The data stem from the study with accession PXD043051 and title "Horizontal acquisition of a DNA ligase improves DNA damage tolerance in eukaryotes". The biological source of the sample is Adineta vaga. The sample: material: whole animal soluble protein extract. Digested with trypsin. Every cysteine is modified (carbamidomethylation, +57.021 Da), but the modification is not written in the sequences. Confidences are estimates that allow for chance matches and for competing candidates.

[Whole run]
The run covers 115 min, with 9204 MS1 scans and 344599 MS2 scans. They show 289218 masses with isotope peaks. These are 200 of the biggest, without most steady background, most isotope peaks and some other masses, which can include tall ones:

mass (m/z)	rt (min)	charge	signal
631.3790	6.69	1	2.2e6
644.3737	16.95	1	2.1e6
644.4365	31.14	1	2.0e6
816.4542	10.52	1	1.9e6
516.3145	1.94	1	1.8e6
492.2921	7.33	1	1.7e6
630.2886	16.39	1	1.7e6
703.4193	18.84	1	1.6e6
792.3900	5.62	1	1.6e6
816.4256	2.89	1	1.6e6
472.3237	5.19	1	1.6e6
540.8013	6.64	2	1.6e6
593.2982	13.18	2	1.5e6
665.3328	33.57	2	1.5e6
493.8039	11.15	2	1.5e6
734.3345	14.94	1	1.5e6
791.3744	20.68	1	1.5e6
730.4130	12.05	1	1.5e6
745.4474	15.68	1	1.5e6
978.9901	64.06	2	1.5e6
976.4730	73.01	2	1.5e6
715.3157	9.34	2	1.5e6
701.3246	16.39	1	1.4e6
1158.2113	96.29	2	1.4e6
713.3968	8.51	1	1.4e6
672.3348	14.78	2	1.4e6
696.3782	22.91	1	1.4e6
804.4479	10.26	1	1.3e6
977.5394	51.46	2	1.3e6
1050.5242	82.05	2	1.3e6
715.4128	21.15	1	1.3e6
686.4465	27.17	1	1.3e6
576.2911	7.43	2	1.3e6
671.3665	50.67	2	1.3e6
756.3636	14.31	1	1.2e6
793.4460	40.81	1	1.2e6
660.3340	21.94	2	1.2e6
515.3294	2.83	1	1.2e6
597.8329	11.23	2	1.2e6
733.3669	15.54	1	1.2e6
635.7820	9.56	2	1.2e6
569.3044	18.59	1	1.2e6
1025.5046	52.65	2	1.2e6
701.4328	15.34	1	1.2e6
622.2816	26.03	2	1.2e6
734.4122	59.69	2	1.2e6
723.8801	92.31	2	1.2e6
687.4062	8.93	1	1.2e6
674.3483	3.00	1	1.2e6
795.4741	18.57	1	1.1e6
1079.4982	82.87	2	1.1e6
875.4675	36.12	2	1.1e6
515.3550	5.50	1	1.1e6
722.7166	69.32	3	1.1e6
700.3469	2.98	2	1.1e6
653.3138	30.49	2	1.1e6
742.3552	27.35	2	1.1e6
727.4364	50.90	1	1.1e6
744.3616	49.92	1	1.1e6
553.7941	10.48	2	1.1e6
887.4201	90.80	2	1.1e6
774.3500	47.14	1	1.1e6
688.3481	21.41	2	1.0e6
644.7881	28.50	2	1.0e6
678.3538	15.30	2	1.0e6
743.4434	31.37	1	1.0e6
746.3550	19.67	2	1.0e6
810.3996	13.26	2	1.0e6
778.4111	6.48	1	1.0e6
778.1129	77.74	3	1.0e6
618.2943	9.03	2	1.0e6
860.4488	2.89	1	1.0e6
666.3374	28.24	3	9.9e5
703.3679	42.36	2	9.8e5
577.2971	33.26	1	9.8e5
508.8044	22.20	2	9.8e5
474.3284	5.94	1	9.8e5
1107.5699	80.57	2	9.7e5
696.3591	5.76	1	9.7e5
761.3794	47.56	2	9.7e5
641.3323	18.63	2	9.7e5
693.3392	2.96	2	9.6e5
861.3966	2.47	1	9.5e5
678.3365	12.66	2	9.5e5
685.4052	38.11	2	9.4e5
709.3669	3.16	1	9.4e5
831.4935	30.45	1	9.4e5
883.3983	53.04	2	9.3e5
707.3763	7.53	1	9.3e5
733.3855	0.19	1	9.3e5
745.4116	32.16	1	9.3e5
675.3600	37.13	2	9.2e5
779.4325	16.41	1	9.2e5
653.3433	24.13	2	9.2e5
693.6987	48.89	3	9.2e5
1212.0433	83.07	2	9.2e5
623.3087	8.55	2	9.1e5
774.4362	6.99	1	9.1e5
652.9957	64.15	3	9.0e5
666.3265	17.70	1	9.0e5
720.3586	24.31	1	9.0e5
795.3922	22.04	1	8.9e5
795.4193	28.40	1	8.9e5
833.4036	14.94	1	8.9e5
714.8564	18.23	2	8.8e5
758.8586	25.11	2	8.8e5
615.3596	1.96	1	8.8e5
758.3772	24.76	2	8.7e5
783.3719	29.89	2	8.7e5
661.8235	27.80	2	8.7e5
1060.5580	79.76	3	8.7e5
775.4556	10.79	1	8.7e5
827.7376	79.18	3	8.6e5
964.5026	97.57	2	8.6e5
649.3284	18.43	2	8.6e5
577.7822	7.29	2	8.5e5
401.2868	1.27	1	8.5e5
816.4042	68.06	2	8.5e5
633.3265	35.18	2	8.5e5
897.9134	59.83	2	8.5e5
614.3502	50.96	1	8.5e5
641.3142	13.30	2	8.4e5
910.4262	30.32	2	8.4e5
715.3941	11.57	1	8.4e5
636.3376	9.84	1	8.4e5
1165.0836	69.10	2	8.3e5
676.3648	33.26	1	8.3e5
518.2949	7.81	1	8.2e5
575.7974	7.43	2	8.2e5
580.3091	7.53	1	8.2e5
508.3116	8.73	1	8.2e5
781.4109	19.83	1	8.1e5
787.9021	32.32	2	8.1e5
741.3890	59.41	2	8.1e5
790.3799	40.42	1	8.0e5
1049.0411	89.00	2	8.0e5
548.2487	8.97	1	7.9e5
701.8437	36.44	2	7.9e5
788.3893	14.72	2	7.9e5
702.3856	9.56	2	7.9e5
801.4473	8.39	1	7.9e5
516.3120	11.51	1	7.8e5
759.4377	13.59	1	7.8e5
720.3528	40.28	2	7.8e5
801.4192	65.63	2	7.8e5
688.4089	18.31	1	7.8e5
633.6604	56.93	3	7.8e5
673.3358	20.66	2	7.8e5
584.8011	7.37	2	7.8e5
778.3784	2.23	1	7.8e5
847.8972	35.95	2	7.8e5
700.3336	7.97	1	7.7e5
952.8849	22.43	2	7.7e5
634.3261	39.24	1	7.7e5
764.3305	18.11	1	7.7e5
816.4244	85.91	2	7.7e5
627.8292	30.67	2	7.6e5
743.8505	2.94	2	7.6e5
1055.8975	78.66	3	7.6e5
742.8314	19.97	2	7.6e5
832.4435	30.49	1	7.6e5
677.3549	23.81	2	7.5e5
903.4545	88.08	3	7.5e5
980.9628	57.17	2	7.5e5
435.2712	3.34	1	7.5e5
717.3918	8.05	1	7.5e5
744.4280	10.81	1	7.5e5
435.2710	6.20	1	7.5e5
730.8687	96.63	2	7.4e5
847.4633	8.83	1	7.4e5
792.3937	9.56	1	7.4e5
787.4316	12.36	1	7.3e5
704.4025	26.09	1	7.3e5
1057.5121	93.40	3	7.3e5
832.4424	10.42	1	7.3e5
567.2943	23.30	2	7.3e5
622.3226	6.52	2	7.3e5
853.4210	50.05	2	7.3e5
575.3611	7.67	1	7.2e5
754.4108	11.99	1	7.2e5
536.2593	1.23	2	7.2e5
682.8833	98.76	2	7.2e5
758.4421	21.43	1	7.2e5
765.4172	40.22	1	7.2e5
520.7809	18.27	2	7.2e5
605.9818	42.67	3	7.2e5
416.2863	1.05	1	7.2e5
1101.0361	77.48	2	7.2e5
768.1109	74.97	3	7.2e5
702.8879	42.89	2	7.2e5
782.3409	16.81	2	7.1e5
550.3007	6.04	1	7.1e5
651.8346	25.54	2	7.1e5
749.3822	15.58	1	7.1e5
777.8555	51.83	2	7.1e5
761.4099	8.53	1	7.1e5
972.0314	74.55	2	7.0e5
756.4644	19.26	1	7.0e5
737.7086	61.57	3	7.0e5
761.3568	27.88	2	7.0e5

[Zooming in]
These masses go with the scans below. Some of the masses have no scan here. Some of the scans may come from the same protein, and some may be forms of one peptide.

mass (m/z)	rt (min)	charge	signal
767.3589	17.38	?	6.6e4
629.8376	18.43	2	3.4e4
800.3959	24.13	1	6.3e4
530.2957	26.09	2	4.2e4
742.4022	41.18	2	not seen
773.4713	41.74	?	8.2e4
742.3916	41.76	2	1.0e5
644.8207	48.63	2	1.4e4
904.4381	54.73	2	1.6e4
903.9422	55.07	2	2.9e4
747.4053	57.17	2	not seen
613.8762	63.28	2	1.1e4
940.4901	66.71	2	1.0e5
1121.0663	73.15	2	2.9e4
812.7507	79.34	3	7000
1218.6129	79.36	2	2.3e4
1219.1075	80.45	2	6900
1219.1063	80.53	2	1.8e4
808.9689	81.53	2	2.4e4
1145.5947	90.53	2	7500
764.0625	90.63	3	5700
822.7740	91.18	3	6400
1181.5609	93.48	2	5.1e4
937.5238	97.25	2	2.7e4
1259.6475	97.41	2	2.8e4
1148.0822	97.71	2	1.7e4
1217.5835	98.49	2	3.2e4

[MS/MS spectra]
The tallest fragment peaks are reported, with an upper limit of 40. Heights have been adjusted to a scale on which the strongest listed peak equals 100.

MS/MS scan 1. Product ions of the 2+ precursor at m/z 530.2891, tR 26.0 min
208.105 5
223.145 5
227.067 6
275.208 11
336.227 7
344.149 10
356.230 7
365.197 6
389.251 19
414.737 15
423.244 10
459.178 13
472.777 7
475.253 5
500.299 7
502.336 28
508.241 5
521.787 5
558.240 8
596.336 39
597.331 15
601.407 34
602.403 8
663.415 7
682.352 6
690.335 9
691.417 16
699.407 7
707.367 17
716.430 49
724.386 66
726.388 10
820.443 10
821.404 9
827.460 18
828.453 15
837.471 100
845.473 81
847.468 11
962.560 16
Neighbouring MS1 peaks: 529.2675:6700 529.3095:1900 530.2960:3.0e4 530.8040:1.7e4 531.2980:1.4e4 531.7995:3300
Possible identities:
#1 DVEDVLNKK 99%
From: Uncharacterized protein (EDS130_LOCUS32565, A0A815GFG9, Adineta ricciae)
Peak identities: 275.21 y2+, 344.15 b3+, 356.23 internal LNK, 389.25 y3+, 423.24 y7++, 459.18 b4+, 472.78 y8++, 502.34 y4+, 558.24 b5+, 601.41 y5+, 699.41 y6-NH3+, 716.43 y6+, 827.46 y7-H2O+, 828.45 y7-NH3+, 845.47 y7+

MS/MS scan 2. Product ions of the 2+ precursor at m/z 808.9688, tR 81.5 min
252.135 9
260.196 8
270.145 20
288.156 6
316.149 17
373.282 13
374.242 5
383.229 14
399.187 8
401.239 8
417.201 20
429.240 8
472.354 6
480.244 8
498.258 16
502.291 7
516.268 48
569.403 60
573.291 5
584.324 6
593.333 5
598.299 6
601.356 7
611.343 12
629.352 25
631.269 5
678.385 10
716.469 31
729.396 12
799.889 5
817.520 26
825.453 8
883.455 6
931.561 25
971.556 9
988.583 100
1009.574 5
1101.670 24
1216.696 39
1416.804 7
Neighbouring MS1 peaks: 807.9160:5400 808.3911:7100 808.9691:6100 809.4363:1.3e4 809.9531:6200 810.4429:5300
Possible identities:
#1 VTSIDIGNTFPVILK 99%
From: SMP-LTD domain-containing protein (EDS130_LOCUS29240, A0A815BWQ4, Adineta ricciae)
Peak identities: 260.20 y2+, 270.15 b3-H2O+, 288.16 b3+, 316.15 internal SID, 373.28 y3+, 383.23 b4-H2O+, 401.24 b4+, 417.20 internal TSID, 472.35 y4+, 498.26 b5-H2O+, 516.27 b5+, 569.40 y5+, 601.36 a6+, 611.34 b6-H2O+, 629.35 b6+, 716.47 y6+, 817.52 y7+, 883.46 b9-H2O+, 931.56 y8+, 971.56 y9-NH3+, 988.58 y9+, 1101.67 y10+, 1216.70 y11+, 1416.80 y13+

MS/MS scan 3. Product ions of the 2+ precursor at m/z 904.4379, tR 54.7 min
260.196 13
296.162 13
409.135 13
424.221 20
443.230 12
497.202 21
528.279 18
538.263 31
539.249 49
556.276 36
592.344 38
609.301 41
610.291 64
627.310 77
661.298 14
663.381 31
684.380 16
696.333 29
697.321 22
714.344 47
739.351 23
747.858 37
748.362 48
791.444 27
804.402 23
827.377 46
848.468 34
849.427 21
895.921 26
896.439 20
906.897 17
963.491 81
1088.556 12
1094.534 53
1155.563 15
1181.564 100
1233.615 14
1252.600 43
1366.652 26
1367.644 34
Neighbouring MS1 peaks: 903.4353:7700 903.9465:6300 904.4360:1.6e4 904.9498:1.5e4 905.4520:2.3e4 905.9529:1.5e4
Possible identities:
#1 EALQNASMN(+0.98)GQAFNALK 99%
From: a variant or close relative of Uncharacterized protein (EDS130_LOCUS32565, A0A815GFG9, Adineta ricciae)
Peak identities: 260.20 y2+, 296.16 b3-H2O+, 424.22 b4-H2O+, 528.28 a5+, 538.26 b5-H2O+, 539.25 b5-NH3+, 556.28 b5+, 592.34 y5+, 609.30 b6-H2O+, 610.29 b6-NH3+, 627.31 b6+, 663.38 y6+, 696.33 b7-H2O+, 697.32 b7-NH3+, 714.34 b7+, 739.35 y14-NH3++, 747.86 y14++, 748.36 y14++ 13C, 791.44 y7+, 804.40 y15++, 827.38 b8-H2O+, 848.47 y8+, 895.92 precursor-NH3++, 963.49 y9+, 1094.53 y10+, 1181.56 y11+, 1252.60 y12+, 1366.65 y13+, 1367.64 y13+ 13C

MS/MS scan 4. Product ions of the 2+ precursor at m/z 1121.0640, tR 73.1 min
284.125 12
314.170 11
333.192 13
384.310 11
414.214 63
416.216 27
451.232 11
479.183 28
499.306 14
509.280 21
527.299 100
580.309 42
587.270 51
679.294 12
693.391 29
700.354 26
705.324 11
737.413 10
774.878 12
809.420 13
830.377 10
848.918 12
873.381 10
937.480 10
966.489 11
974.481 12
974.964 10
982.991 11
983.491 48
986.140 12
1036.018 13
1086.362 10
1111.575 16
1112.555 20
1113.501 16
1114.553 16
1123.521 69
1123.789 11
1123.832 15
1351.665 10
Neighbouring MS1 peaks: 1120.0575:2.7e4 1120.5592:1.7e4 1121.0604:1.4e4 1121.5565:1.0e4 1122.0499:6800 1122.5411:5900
Possible identities: unassigned

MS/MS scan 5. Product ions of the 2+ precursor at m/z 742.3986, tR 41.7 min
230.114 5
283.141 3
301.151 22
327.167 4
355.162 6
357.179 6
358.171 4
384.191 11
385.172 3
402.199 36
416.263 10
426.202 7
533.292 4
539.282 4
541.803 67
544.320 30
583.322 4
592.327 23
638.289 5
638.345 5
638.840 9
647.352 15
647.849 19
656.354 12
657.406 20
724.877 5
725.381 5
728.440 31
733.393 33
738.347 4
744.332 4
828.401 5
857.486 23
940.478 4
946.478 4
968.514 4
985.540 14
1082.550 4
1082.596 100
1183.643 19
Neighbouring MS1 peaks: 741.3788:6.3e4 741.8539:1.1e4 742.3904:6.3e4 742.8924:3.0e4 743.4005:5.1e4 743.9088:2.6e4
Possible identities:
#1 TAQTPQEAIQQLR 99%
From: Uncharacterized protein (EDS130_LOCUS32565, A0A815GFG9, Adineta ricciae)
Peak identities: 230.11 internal QT, 283.14 b3-H2O+, 301.15 b3+, 327.17 internal QTP, 355.16 internal PQE, 384.19 b4-H2O+, 385.17 b4-NH3+, 402.20 b4+, 416.26 y3+, 426.20 internal PQEA, 533.29 y9-NH3++, 539.28 internal PQEAI, 541.80 y9++, 544.32 y4+, 583.32 y10-H2O++, 592.33 y10++, 647.35 y11-H2O++, 647.85 y11-NH3++, 656.35 y11++, 657.41 y5+, 728.44 y6+, 733.39 precursor-H2O++, 738.35 b7-H2O+, 857.49 y7+, 940.48 b9+, 968.51 y8-NH3+, 985.54 y8+, 1082.60 y9+, 1183.64 y10+

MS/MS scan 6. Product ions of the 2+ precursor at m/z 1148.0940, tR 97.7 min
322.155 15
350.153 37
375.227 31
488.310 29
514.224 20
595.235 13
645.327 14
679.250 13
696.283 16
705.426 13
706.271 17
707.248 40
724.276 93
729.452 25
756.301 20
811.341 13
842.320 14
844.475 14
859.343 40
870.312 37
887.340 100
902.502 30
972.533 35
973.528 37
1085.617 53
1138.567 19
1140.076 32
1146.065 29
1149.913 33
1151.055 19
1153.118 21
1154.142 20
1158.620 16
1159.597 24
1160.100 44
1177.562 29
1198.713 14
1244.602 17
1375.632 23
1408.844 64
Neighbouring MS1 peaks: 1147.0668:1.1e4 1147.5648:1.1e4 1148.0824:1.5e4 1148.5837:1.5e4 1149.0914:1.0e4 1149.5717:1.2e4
Possible identities: no confident match

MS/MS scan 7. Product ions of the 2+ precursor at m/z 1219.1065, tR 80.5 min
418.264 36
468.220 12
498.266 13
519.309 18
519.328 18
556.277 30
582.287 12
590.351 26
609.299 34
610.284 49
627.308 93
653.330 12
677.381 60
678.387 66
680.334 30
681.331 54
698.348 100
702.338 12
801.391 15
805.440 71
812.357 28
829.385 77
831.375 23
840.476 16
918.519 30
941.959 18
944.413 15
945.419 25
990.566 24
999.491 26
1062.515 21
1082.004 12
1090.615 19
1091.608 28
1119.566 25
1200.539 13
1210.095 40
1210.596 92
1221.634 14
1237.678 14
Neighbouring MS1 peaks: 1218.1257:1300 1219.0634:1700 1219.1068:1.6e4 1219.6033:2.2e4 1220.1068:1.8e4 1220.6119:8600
Possible identities:
#1 EALQNAAMN(+0.98)GQAFTALQSATSALK 95%
From: Uncharacterized protein (EDS130_LOCUS32565, A0A815GFG9, Adineta ricciae)
Peak identities: 418.26 y4+, 519.31 y5+, 556.28 b5+, 590.35 y6+, 609.30 b6-H2O+, 610.28 b6-NH3+, 627.31 b6+, 677.38 y7+, 680.33 b7-H2O+, 698.35 b7+, 801.39 a8+, 805.44 y8+, 812.36 b8-NH3+, 829.39 b8+, 918.52 y9+, 944.41 b9+, 1062.52 y21++, 1090.62 y11+, 1200.54 b12+, 1210.10 precursor-H2O++, 1210.60 precursor-NH3++, 1237.68 y12+

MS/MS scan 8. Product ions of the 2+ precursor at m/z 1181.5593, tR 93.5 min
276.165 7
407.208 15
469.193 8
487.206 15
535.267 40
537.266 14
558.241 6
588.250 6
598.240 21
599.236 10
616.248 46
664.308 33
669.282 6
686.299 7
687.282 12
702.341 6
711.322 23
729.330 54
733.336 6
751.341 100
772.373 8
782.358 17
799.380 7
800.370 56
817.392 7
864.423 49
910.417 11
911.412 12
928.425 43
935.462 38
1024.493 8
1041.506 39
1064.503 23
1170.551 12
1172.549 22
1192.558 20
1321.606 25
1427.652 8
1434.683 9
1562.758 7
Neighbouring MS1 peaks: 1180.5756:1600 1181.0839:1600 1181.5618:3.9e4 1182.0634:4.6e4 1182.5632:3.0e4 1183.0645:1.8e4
Possible identities:
#1 ELEDELAQLEQEALAEQM(+15.99)T(+27.99)K 70%
#2 ELEDELAQLEQEALAEQM(+15.99)TK(+27.99) 15%
From: Uncharacterized protein (EDS130_LOCUS32565, A0A815GFG9, Adineta ricciae)
Peak identities for the leading candidate: 469.19 b4-H2O+, 487.21 b4+, 588.25 a5+, 598.24 b5-H2O+, 616.25 b5+, 711.32 b6-H2O+, 729.33 b6+, 751.34 y6+, 772.37 a7+, 782.36 b7-H2O+, 800.37 b7+, 817.39 y14++, 864.42 y7+, 910.42 b8-H2O+, 911.41 b8-NH3+, 928.43 b8+, 935.46 y8+, 1024.49 b9-NH3+, 1041.51 b9+, 1064.50 y9+, 1170.55 b10+, 1172.55 precursor-H2O++, 1192.56 y10+, 1321.61 y11+, 1427.65 b12+, 1434.68 y12+, 1562.76 y13+

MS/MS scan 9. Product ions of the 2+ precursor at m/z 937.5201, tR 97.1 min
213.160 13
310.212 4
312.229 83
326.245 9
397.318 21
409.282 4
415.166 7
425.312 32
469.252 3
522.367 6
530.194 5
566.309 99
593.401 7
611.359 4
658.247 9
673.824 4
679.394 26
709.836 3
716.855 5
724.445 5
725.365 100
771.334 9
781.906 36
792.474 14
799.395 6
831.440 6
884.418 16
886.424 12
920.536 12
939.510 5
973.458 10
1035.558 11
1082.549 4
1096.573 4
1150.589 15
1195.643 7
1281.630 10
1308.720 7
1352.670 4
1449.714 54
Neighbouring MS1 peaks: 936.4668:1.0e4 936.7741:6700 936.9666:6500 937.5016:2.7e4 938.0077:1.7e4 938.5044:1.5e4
Possible identities:
#1 LVVLPAMDDQLLPFFR 99%
From: SMP-LTD domain-containing protein (EDS130_LOCUS29240, A0A815BWQ4, Adineta ricciae)
Peak identities: 213.16 b2+, 310.21 internal VLP, 312.23 b3+, 397.32 a4+, 409.28 internal VVLP, 415.17 internal PAMD, 425.31 b4+, 469.25 y3+, 522.37 b5+, 530.19 internal PAMDD, 566.31 y4+, 593.40 b6+, 658.25 internal PAMDDQ, 679.39 y5+, 716.86 y12-NH3++, 724.45 b7+, 725.37 y12++, 781.91 y13++, 792.47 y6+, 831.44 y14++, 920.54 y7+, 1035.56 y8+, 1082.55 b10+, 1150.59 y9+, 1195.64 b11+, 1281.63 y10+, 1308.72 b12+, 1352.67 y11+, 1449.71 y12+

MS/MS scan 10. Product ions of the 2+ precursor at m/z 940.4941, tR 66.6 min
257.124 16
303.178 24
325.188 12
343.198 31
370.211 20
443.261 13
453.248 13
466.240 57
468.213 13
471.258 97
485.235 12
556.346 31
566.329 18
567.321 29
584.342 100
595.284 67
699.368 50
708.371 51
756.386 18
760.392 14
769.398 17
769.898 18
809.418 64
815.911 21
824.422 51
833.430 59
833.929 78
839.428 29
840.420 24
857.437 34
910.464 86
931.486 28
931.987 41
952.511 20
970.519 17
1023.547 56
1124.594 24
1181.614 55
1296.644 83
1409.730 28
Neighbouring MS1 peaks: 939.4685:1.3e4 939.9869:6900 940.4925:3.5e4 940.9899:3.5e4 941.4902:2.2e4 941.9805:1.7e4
Possible identities:
#1 TLQQIDGTLTTLEYQR 99%
From: Uncharacterized protein (EDS130_LOCUS32565, A0A815GFG9, Adineta ricciae)
Peak identities: 257.12 internal QQ, 303.18 y2+, 325.19 b3-H2O+, 343.20 b3+, 370.21 internal LQQ, 443.26 a4+, 453.25 b4-H2O+, 466.24 y3+, 471.26 b4+, 485.24 internal QQID, 556.35 a5+, 566.33 b5-H2O+, 584.34 b5+, 595.28 y4+, 699.37 b6+, 708.37 y5+, 756.39 b7+, 760.39 y13-H2O++, 769.40 y13++, 769.90 y13++ 13C, 809.42 y6+, 824.42 y14-H2O++, 833.43 y14++, 833.93 y14++ 13C, 839.43 b8-H2O+, 857.44 b8+, 910.46 y7+, 931.49 precursor-H2O++, 931.99 precursor-NH3++, 952.51 b9-H2O+, 970.52 b9+, 1023.55 y8+, 1124.59 y9+, 1181.61 y10+, 1296.64 y11+, 1409.73 y12+

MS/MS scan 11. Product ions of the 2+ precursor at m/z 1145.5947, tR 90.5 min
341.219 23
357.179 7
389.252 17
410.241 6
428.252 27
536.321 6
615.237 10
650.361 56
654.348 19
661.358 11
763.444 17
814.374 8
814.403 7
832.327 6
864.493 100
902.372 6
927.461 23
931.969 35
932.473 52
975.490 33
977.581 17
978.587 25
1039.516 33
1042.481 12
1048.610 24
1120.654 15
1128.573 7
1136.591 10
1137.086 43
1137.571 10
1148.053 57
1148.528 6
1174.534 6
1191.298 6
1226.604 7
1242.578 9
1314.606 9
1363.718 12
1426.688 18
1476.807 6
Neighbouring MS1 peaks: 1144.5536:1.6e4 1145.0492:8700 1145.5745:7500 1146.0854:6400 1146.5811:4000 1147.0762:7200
Possible identities:
#1 VLQSPECLDEAAITINFLTR 99%
From: SMP-LTD domain-containing protein (EDS130_LOCUS29240, A0A815BWQ4, Adineta ricciae)
Peak identities: 341.22 b3+, 389.25 y3+, 410.24 b4-H2O+, 428.25 b4+, 536.32 y4+, 650.36 y5+, 654.35 b6+, 763.44 y6+, 814.37 b7+, 864.49 y7+, 927.46 b8+, 931.97 y16++, 932.47 y16++ 13C, 975.49 y17++, 977.58 y8+, 1039.52 y18++, 1042.48 b9+, 1048.61 y9+, 1136.59 precursor-H2O++, 1137.09 precursor-NH3++, 1242.58 b11+, 1363.72 y12+, 1426.69 b13+, 1476.81 y13+

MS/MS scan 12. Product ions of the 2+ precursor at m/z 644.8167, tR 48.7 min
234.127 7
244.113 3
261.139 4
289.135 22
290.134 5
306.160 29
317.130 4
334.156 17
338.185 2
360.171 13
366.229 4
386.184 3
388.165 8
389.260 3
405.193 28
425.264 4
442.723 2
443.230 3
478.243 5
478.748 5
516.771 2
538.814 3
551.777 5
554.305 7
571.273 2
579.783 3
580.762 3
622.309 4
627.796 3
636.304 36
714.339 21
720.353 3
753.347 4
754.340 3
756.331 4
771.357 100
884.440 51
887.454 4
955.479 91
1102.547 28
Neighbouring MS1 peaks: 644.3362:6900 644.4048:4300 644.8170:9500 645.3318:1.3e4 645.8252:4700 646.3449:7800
Possible identities: no reliable match

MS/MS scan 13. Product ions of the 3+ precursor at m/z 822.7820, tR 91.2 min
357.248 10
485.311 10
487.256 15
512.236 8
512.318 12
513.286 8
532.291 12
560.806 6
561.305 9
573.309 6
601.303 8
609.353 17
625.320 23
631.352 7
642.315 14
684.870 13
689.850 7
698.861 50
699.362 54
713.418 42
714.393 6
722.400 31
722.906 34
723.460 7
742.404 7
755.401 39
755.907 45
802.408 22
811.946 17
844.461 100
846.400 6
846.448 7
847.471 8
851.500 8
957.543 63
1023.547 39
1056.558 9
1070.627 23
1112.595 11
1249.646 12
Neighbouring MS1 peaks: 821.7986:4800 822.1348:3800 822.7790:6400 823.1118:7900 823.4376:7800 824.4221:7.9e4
Possible identities:
#1 IIREPLEGDPEFLIMDIQLPK 50%
#2 IIREPIEGDPEFLIMDIQLPK 50%
From: PIH1D1/2/3 CS-like domain-containing protein (EDS130_LOCUS2000, A0A813NWG2, Adineta ricciae)
Peak identities for the leading candidate: 357.25 y3+, 485.31 y4+, 487.26 internal PEFL, 512.24 internal PLEGD, 512.32 b4+, 560.81 b10++, 609.35 y10++, 625.32 b11++, 689.85 b12-H2O++, 698.86 b12++, 699.36 b12++ 13C, 713.42 y6+, 722.40 y12++, 722.91 y12++ 13C, 755.40 b13++, 755.91 b13++ 13C, 811.95 b14++, 844.46 y7+, 851.50 b7+, 957.54 y8+, 1023.55 b9+, 1070.63 y9+, 1249.65 b11+

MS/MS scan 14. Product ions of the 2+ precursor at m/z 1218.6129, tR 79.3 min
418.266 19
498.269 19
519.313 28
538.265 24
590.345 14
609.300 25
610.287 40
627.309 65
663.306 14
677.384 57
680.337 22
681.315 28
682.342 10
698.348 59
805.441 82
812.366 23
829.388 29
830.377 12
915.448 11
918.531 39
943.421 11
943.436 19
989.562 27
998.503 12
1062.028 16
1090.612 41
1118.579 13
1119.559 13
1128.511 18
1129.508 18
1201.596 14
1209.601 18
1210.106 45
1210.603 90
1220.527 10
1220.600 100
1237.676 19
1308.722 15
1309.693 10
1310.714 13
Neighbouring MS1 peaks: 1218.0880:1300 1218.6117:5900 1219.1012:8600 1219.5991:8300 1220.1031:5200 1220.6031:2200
Relative to scan 7, the neutral mass is about 0.99 Da lighter. Shared peaks include scan 7's y4+, y5+, y6+, y7+, y8+, y9+, y11+ and y12+. Moved by the same mass, divided by the ion's charge: scan 7's b9+ to 943.44, y21++ to 1062.03.
Possible identities:
#1 EALQNAAMNGQAFTALQSATSALK 99%
From: Uncharacterized protein (EDS130_LOCUS32565, A0A815GFG9, Adineta ricciae)
Peak identities: 418.27 y4+, 519.31 y5+, 538.27 b5-H2O+, 590.35 y6+, 609.30 b6-H2O+, 610.29 b6-NH3+, 627.31 b6+, 677.38 y7+, 680.34 b7-H2O+, 681.32 b7-NH3+, 698.35 b7+, 805.44 y8+, 812.37 b8-NH3+, 829.39 b8+, 918.53 y9+, 943.44 b9+, 989.56 y10+, 1062.03 y21++, 1090.61 y11+, 1118.58 y22++, 1128.51 b11+, 1129.51 b11+ 13C, 1209.60 precursor-H2O++, 1210.11 precursor-NH3++, 1210.60 precursor-NH3++ 13C, 1237.68 y12+, 1308.72 y13+

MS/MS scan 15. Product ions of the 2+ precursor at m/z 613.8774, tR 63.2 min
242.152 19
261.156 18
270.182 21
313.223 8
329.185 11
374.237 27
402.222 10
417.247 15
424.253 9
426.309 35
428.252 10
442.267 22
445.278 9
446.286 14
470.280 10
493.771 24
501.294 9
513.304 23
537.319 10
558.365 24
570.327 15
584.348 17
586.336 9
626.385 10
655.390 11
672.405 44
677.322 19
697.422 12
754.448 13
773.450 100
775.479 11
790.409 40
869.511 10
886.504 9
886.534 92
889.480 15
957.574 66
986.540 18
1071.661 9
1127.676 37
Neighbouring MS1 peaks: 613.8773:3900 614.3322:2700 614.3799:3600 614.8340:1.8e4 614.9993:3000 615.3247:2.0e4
Possible identities:
#1 VGLALTNLALNK 99%
From: SMP-LTD domain-containing protein (EDS130_LOCUS29240, A0A815BWQ4, Adineta ricciae)
Peak identities: 242.15 internal GLA, 261.16 y2+, 270.18 b3+, 329.19 internal LTN, 374.24 y3+, 428.25 y4-NH3+, 442.27 internal LTNL, 445.28 y4+, 470.28 y9-H2O++, 558.37 y5+, 672.41 y6+, 773.45 y7+, 869.51 y8-NH3+, 886.53 y8+, 957.57 y9+, 1127.68 y11+
Likely interfering peptide: LEPVIMELER, charge 2, m/z 614.83; its peaks: 417.25 y3+, 790.41 y6+, 889.48 y7+, 986.54 y8+

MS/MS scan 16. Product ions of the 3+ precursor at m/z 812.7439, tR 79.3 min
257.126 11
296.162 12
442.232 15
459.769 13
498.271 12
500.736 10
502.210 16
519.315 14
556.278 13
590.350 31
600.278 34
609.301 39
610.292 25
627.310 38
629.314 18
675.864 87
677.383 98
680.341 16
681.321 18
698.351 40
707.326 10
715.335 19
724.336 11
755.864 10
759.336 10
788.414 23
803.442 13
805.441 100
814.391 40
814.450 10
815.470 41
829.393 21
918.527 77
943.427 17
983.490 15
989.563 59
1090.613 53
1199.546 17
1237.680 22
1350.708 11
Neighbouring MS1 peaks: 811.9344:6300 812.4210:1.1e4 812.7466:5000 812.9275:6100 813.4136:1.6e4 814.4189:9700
The same neutral mass as scan 14, in a different charge state and at about the same time. Shared peaks include scan 14's y5+, y6+, y7+, y8+, y9+, y10+, y11+ and y12+.
Possible identities:
#1 EALQNAAMNGQAFTALQSATSALK 99%
From: Uncharacterized protein (EDS130_LOCUS32565, A0A815GFG9, Adineta ricciae)
Peak identities: 257.13 internal NAA, 296.16 b3-H2O+, 442.23 b4+, 459.77 y9++, 519.32 y5+, 556.28 b5+, 590.35 y6+, 609.30 b6-H2O+, 610.29 b6-NH3+, 627.31 b6+, 677.38 y7+, 680.34 b7-H2O+, 681.32 b7-NH3+, 698.35 b7+, 788.41 y8-NH3+, 805.44 y8+, 829.39 b8+, 918.53 y9+, 943.43 b9+, 989.56 y10+, 1090.61 y11+, 1199.55 b12+, 1237.68 y12+

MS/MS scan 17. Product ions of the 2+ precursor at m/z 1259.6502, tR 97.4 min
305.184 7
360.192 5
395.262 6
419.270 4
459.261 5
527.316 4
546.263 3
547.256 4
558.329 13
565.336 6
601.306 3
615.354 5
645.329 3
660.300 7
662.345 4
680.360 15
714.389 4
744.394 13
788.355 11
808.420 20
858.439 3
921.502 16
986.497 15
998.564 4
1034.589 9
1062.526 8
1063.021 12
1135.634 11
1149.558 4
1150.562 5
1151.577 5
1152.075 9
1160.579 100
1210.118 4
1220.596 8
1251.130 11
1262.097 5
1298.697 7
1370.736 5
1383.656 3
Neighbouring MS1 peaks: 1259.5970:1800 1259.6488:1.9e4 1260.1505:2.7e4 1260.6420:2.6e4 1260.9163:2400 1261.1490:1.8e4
Possible identities:
#1 VVPVYGENQYAYTLLQDFLSAK 99%
From: SMP-LTD domain-containing protein (EDS130_LOCUS29240, A0A815BWQ4, Adineta ricciae)
Peak identities: 305.18 y3+, 360.19 internal PVY, 395.26 b4+, 459.26 internal VPVY, 558.33 b5+, 565.34 y5+, 615.35 b6+, 660.30 internal PVYGEN, 662.35 y6-H2O+, 680.36 y6+, 744.39 b7+, 808.42 y7+, 858.44 b8+, 921.50 y8+, 986.50 b9+, 1034.59 y9+, 1062.53 y18++, 1063.02 y18++ 13C, 1135.63 y10+, 1149.56 b10+, 1150.56 b10+ 13C, 1151.58 y20-H2O++, 1152.08 y20-NH3++, 1160.58 y20++, 1210.12 y21++, 1220.60 b11+, 1251.13 precursor-NH3++, 1298.70 y11+, 1383.66 b12+

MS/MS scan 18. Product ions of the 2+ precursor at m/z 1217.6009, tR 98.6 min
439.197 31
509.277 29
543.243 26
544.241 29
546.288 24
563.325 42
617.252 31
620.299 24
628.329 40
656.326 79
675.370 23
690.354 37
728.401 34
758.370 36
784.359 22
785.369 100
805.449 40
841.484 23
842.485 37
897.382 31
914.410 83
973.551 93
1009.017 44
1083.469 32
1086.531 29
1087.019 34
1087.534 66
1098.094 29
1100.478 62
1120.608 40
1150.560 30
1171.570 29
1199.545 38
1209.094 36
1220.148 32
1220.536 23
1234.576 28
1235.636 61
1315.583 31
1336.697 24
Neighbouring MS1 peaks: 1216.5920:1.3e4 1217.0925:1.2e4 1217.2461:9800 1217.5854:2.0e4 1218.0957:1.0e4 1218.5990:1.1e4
Possible identities:
#1 IEENGIEEWVDFPALETMLAK 99%
From: SMP-LTD domain-containing protein (EDS130_LOCUS29240, A0A815BWQ4, Adineta ricciae)
Peak identities: 543.24 b5+, 544.24 internal EEWV, 563.33 y5+, 628.33 a6+, 656.33 b6+, 785.37 b7+, 805.45 y7+, 897.38 b8-NH3+, 914.41 b8+, 1083.47 b9-NH3+, 1087.53 y19-H2O++, 1120.61 y10+, 1209.09 precursor-NH3++, 1235.64 y11+

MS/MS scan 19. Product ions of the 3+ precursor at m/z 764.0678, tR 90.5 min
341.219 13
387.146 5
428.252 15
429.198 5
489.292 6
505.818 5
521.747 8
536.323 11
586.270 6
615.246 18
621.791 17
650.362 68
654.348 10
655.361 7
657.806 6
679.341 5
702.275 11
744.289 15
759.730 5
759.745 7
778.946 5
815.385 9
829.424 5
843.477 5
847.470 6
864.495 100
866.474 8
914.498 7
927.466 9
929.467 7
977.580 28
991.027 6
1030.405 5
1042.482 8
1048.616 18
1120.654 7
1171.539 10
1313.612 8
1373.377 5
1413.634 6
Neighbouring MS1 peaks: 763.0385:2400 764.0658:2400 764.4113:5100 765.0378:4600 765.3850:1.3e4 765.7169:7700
The same neutral mass as scan 11, in a different charge state and at about the same time. The peaks in common include that scan's b6+, b8+, b9+, y4+, y5+, y7+, y8+ and y9+.
Possible identities:
#1 VLQSPECLDEAAITINFLTR 99%
From: SMP-LTD domain-containing protein (EDS130_LOCUS29240, A0A815BWQ4, Adineta ricciae)
Peak identities: 341.22 b3+, 428.25 b4+, 429.20 internal LDEA, 489.29 y8++, 536.32 y4+, 615.25 internal PECLD, 650.36 y5+, 654.35 b6+, 744.29 internal PECLDE, 847.47 y7-NH3+, 864.50 y7+, 927.47 b8+, 977.58 y8+, 1042.48 b9+, 1048.62 y9+, 1171.54 b10+, 1313.61 b12+

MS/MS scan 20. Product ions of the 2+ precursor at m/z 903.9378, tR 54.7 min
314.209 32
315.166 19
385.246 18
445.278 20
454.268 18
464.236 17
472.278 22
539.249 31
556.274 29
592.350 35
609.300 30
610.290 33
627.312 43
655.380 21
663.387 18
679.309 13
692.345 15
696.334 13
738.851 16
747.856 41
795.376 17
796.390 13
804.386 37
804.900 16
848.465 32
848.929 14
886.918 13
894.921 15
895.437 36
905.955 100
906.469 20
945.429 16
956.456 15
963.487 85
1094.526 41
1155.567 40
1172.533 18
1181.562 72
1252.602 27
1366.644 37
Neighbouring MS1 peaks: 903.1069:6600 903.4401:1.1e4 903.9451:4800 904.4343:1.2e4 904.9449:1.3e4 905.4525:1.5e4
Against scan 3, this peptide measures about 1.00 Da lighter. The peaks in common include scan 3's b5+, b6+, y5+, y6+ and y8+.
Possible identities:
#1 EALQNASMNGQAFNALK 90%
From: a variant or close relative of Uncharacterized protein (EDS130_LOCUS32565, A0A815GFG9, Adineta ricciae)
Peak identities: 314.21 y3-NH3+, 445.28 y4+, 539.25 b5-NH3+, 556.27 b5+, 592.35 y5+, 609.30 b6-H2O+, 610.29 b6-NH3+, 627.31 b6+, 663.39 y6+, 696.33 b7-H2O+, 738.85 y14-NH3++, 848.47 y8+, 895.44 precursor-NH3++

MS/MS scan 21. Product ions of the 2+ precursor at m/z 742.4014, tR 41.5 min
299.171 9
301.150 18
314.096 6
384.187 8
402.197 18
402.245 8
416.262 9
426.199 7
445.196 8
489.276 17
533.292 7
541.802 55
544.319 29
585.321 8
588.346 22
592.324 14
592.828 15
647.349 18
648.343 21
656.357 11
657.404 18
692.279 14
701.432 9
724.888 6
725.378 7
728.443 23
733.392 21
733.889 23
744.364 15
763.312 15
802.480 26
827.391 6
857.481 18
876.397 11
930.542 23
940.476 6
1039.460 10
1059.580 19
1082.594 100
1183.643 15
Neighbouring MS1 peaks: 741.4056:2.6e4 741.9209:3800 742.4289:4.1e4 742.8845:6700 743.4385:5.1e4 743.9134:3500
Same precursor as scan 5 and at about the same time. Recurring here: that scan's y5+, y6+, y7+, y9+, y9++, y10+, y10++ and y11++.
Possible identities:
#1 TAQTPQEAIQQLR 99%
From: Uncharacterized protein (EDS130_LOCUS32565, A0A815GFG9, Adineta ricciae)
Peak identities: 301.15 b3+, 384.19 b4-H2O+, 402.20 b4+, 416.26 y3+, 426.20 internal PQEA, 533.29 y9-NH3++, 541.80 y9++, 544.32 y4+, 592.32 y10++, 592.83 y10++ 13C, 647.35 y11-H2O++, 656.36 y11++, 657.40 y5+, 728.44 y6+, 733.39 precursor-H2O++, 733.89 precursor-NH3++, 827.39 b8+, 857.48 y7+, 940.48 b9+, 1082.59 y9+, 1183.64 y10+

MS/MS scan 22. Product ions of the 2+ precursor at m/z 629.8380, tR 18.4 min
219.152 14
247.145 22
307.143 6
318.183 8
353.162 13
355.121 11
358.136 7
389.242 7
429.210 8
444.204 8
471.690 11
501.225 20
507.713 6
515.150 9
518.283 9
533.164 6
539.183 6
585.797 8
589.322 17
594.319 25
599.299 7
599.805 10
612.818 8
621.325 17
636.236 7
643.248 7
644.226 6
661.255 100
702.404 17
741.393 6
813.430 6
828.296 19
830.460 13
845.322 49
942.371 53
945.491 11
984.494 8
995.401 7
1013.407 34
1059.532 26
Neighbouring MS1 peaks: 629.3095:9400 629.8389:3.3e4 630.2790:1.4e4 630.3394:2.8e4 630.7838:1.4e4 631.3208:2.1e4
Possible identities:
#1 AKNDQLAELEK 99%
From: Uncharacterized protein (EDS130_LOCUS32565, A0A815GFG9, Adineta ricciae)
Peak identities: 358.14 internal NDQ, 389.24 y3+, 429.21 b4+, 518.28 y4+, 589.32 y5+, 594.32 y10++, 621.33 precursor-NH3++, 702.40 y6+, 741.39 b7+, 813.43 y7-NH3+, 830.46 y7+, 945.49 y8+, 1059.53 y9+

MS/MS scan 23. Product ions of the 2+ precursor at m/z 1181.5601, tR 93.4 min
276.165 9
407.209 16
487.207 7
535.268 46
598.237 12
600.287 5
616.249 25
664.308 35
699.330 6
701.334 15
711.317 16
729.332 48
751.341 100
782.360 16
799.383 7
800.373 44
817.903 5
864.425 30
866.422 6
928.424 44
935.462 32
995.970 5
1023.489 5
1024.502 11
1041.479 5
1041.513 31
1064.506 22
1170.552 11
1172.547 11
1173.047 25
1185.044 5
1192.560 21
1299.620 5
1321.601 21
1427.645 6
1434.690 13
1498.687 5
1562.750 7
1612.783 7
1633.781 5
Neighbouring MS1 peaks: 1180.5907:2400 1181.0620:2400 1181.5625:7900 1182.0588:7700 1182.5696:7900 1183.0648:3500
Possible identities:
#1 ELEDELAQLEQEALAEQM(+15.99)T(+27.99)K 85%
From: Uncharacterized protein (EDS130_LOCUS32565, A0A815GFG9, Adineta ricciae)
Peak identities: 487.21 b4+, 598.24 b5-H2O+, 616.25 b5+, 701.33 a6+, 711.32 b6-H2O+, 729.33 b6+, 751.34 y6+, 782.36 b7-H2O+, 800.37 b7+, 864.43 y7+, 928.42 b8+, 935.46 y8+, 995.97 y17++, 1023.49 b9-H2O+, 1024.50 b9-NH3+, 1041.51 b9+, 1064.51 y9+, 1170.55 b10+, 1172.55 precursor-H2O++, 1173.05 precursor-NH3++, 1192.56 y10+, 1321.60 y11+, 1427.65 b12+, 1434.69 y12+, 1498.69 b13+, 1562.75 y13+, 1633.78 y14+

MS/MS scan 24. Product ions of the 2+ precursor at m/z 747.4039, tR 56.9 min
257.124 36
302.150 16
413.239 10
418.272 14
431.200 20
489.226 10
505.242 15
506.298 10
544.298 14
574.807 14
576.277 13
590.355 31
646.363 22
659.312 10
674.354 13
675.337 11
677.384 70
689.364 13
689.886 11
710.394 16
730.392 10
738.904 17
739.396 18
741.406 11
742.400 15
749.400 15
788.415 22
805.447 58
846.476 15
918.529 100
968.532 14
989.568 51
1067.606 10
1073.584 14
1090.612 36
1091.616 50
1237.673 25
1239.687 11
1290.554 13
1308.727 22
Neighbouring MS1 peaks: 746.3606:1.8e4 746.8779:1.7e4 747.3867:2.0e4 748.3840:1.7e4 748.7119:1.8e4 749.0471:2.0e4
Against scan 16, the neutral mass is about 942.42 Da lighter. Shared peaks include that scan's y6+, y7+, y8+, y9+, y10+, y11+ and y12+. Shifted by that mass: scan 16's b12+ to 257.12 (b3+ here).
Possible identities:
#1 GQAFTALQSATSALK 99%
From: Uncharacterized protein (EDS130_LOCUS32565, A0A815GFG9, Adineta ricciae)
Peak identities: 257.12 b3+, 418.27 y4+, 505.24 b5+, 576.28 b6+, 590.36 y6+, 677.38 y7+, 689.36 b7+, 788.42 y8-NH3+, 805.45 y8+, 918.53 y9+, 989.57 y10+, 1073.58 y11-NH3+, 1090.61 y11+, 1237.67 y12+, 1308.73 y13+

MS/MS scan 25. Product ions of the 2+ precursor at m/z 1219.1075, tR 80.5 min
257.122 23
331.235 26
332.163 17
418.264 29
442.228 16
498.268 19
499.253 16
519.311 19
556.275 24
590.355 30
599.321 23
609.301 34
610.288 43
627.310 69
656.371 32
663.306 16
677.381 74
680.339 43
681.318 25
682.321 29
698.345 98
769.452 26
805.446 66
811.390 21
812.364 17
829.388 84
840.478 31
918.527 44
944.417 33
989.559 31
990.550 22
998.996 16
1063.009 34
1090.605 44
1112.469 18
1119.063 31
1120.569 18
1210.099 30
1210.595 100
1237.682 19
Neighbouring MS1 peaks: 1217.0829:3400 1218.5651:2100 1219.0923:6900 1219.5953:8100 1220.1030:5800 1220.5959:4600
Same precursor as scan 7 and at about the same time. The peaks in common include scan 7's y4+, y5+, y6+, y7+, y8+, y9+, y11+ and y12+.
Possible identities:
#1 EALQNAAMN(+0.98)GQAFTALQSATSALK 90%
From: Uncharacterized protein (EDS130_LOCUS32565, A0A815GFG9, Adineta ricciae)
Peak identities: 331.24 y3+, 418.26 y4+, 442.23 b4+, 519.31 y5+, 556.28 b5+, 590.36 y6+, 609.30 b6-H2O+, 610.29 b6-NH3+, 627.31 b6+, 677.38 y7+, 680.34 b7-H2O+, 681.32 b7-NH3+, 698.35 b7+, 805.45 y8+, 811.39 b8-H2O+, 812.36 b8-NH3+, 829.39 b8+, 918.53 y9+, 944.42 b9+, 989.56 y10+, 1090.61 y11+, 1112.47 b11-NH3+, 1119.06 y22++, 1210.10 precursor-H2O++, 1210.60 precursor-NH3++, 1237.68 y12+

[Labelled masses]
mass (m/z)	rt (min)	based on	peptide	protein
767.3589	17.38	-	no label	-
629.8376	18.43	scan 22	AKNDQLAELEK	Uncharacterized protein (A0A815GFG9)
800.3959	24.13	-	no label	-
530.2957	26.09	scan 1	DVEDVLNKK	Uncharacterized protein (A0A815GFG9)
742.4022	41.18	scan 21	TAQTPQEAIQQLR	Uncharacterized protein (A0A815GFG9)
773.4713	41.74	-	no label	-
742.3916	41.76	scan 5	TAQTPQEAIQQLR	Uncharacterized protein (A0A815GFG9)
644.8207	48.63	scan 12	no label	-
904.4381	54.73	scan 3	EALQNASMN(+0.98)GQAFNALK	a variant or close relative of Uncharacterized protein (A0A815GFG9)
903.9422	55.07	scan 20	EALQNASMNGQAFNALK	a variant or close relative of Uncharacterized protein (A0A815GFG9)
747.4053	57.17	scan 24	GQAFTALQSATSALK	Uncharacterized protein (A0A815GFG9)
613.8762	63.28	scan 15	VGLALTNLALNK	SMP-LTD domain-containing protein (A0A815BWQ4)
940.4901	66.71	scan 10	TLQQIDGTLTTLEYQR	Uncharacterized protein (A0A815GFG9)
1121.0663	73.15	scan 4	no label	-
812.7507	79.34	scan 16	EALQNAAMNGQAFTALQSATSALK	Uncharacterized protein (A0A815GFG9)
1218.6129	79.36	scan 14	EALQNAAMNGQAFTALQSATSALK	Uncharacterized protein (A0A815GFG9)
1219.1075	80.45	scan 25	EALQNAAMN(+0.98)GQAFTALQSATSALK	Uncharacterized protein (A0A815GFG9)
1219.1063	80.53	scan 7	EALQNAAMN(+0.98)GQAFTALQSATSALK	Uncharacterized protein (A0A815GFG9)
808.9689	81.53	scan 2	VTSIDIGNTFPVILK	SMP-LTD domain-containing protein (A0A815BWQ4)
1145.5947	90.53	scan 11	VLQSPECLDEAAITINFLTR	SMP-LTD domain-containing protein (A0A815BWQ4)
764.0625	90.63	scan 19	VLQSPECLDEAAITINFLTR	SMP-LTD domain-containing protein (A0A815BWQ4)
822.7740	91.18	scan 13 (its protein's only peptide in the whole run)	IIREPLEGDPEFLIMDIQLPK (I or L uncertain)	PIH1D1/2/3 CS-like domain-containing protein (A0A813NWG2) (rests on one peptide)
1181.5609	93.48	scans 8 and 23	ELEDELAQLEQEALAEQM(+15.99)T(+27.99)K	Uncharacterized protein (A0A815GFG9)
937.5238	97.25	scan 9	LVVLPAMDDQLLPFFR	SMP-LTD domain-containing protein (A0A815BWQ4)
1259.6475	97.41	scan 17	VVPVYGENQYAYTLLQDFLSAK	SMP-LTD domain-containing protein (A0A815BWQ4)
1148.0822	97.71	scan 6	no label	-
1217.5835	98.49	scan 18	IEENGIEEWVDFPALETMLAK	SMP-LTD domain-containing protein (A0A815BWQ4)

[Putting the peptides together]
- Scans 1, 3, 5, 7, 8, 10, 14, 16, 20, 21, 22, 23, 24 and 25: 8 peptides of Uncharacterized protein (EDS130_LOCUS32565, A0A815GFG9, Adineta ricciae) or of its close relatives.
- Scans 2, 9, 11, 15, 17, 18 and 19: 6 peptides of SMP-LTD domain-containing protein (EDS130_LOCUS29240, A0A815BWQ4, Adineta ricciae). These scans cover residues 294-314, 593-612, 649-663, 754-765, 827-848 and 856-871 of its 931 residues.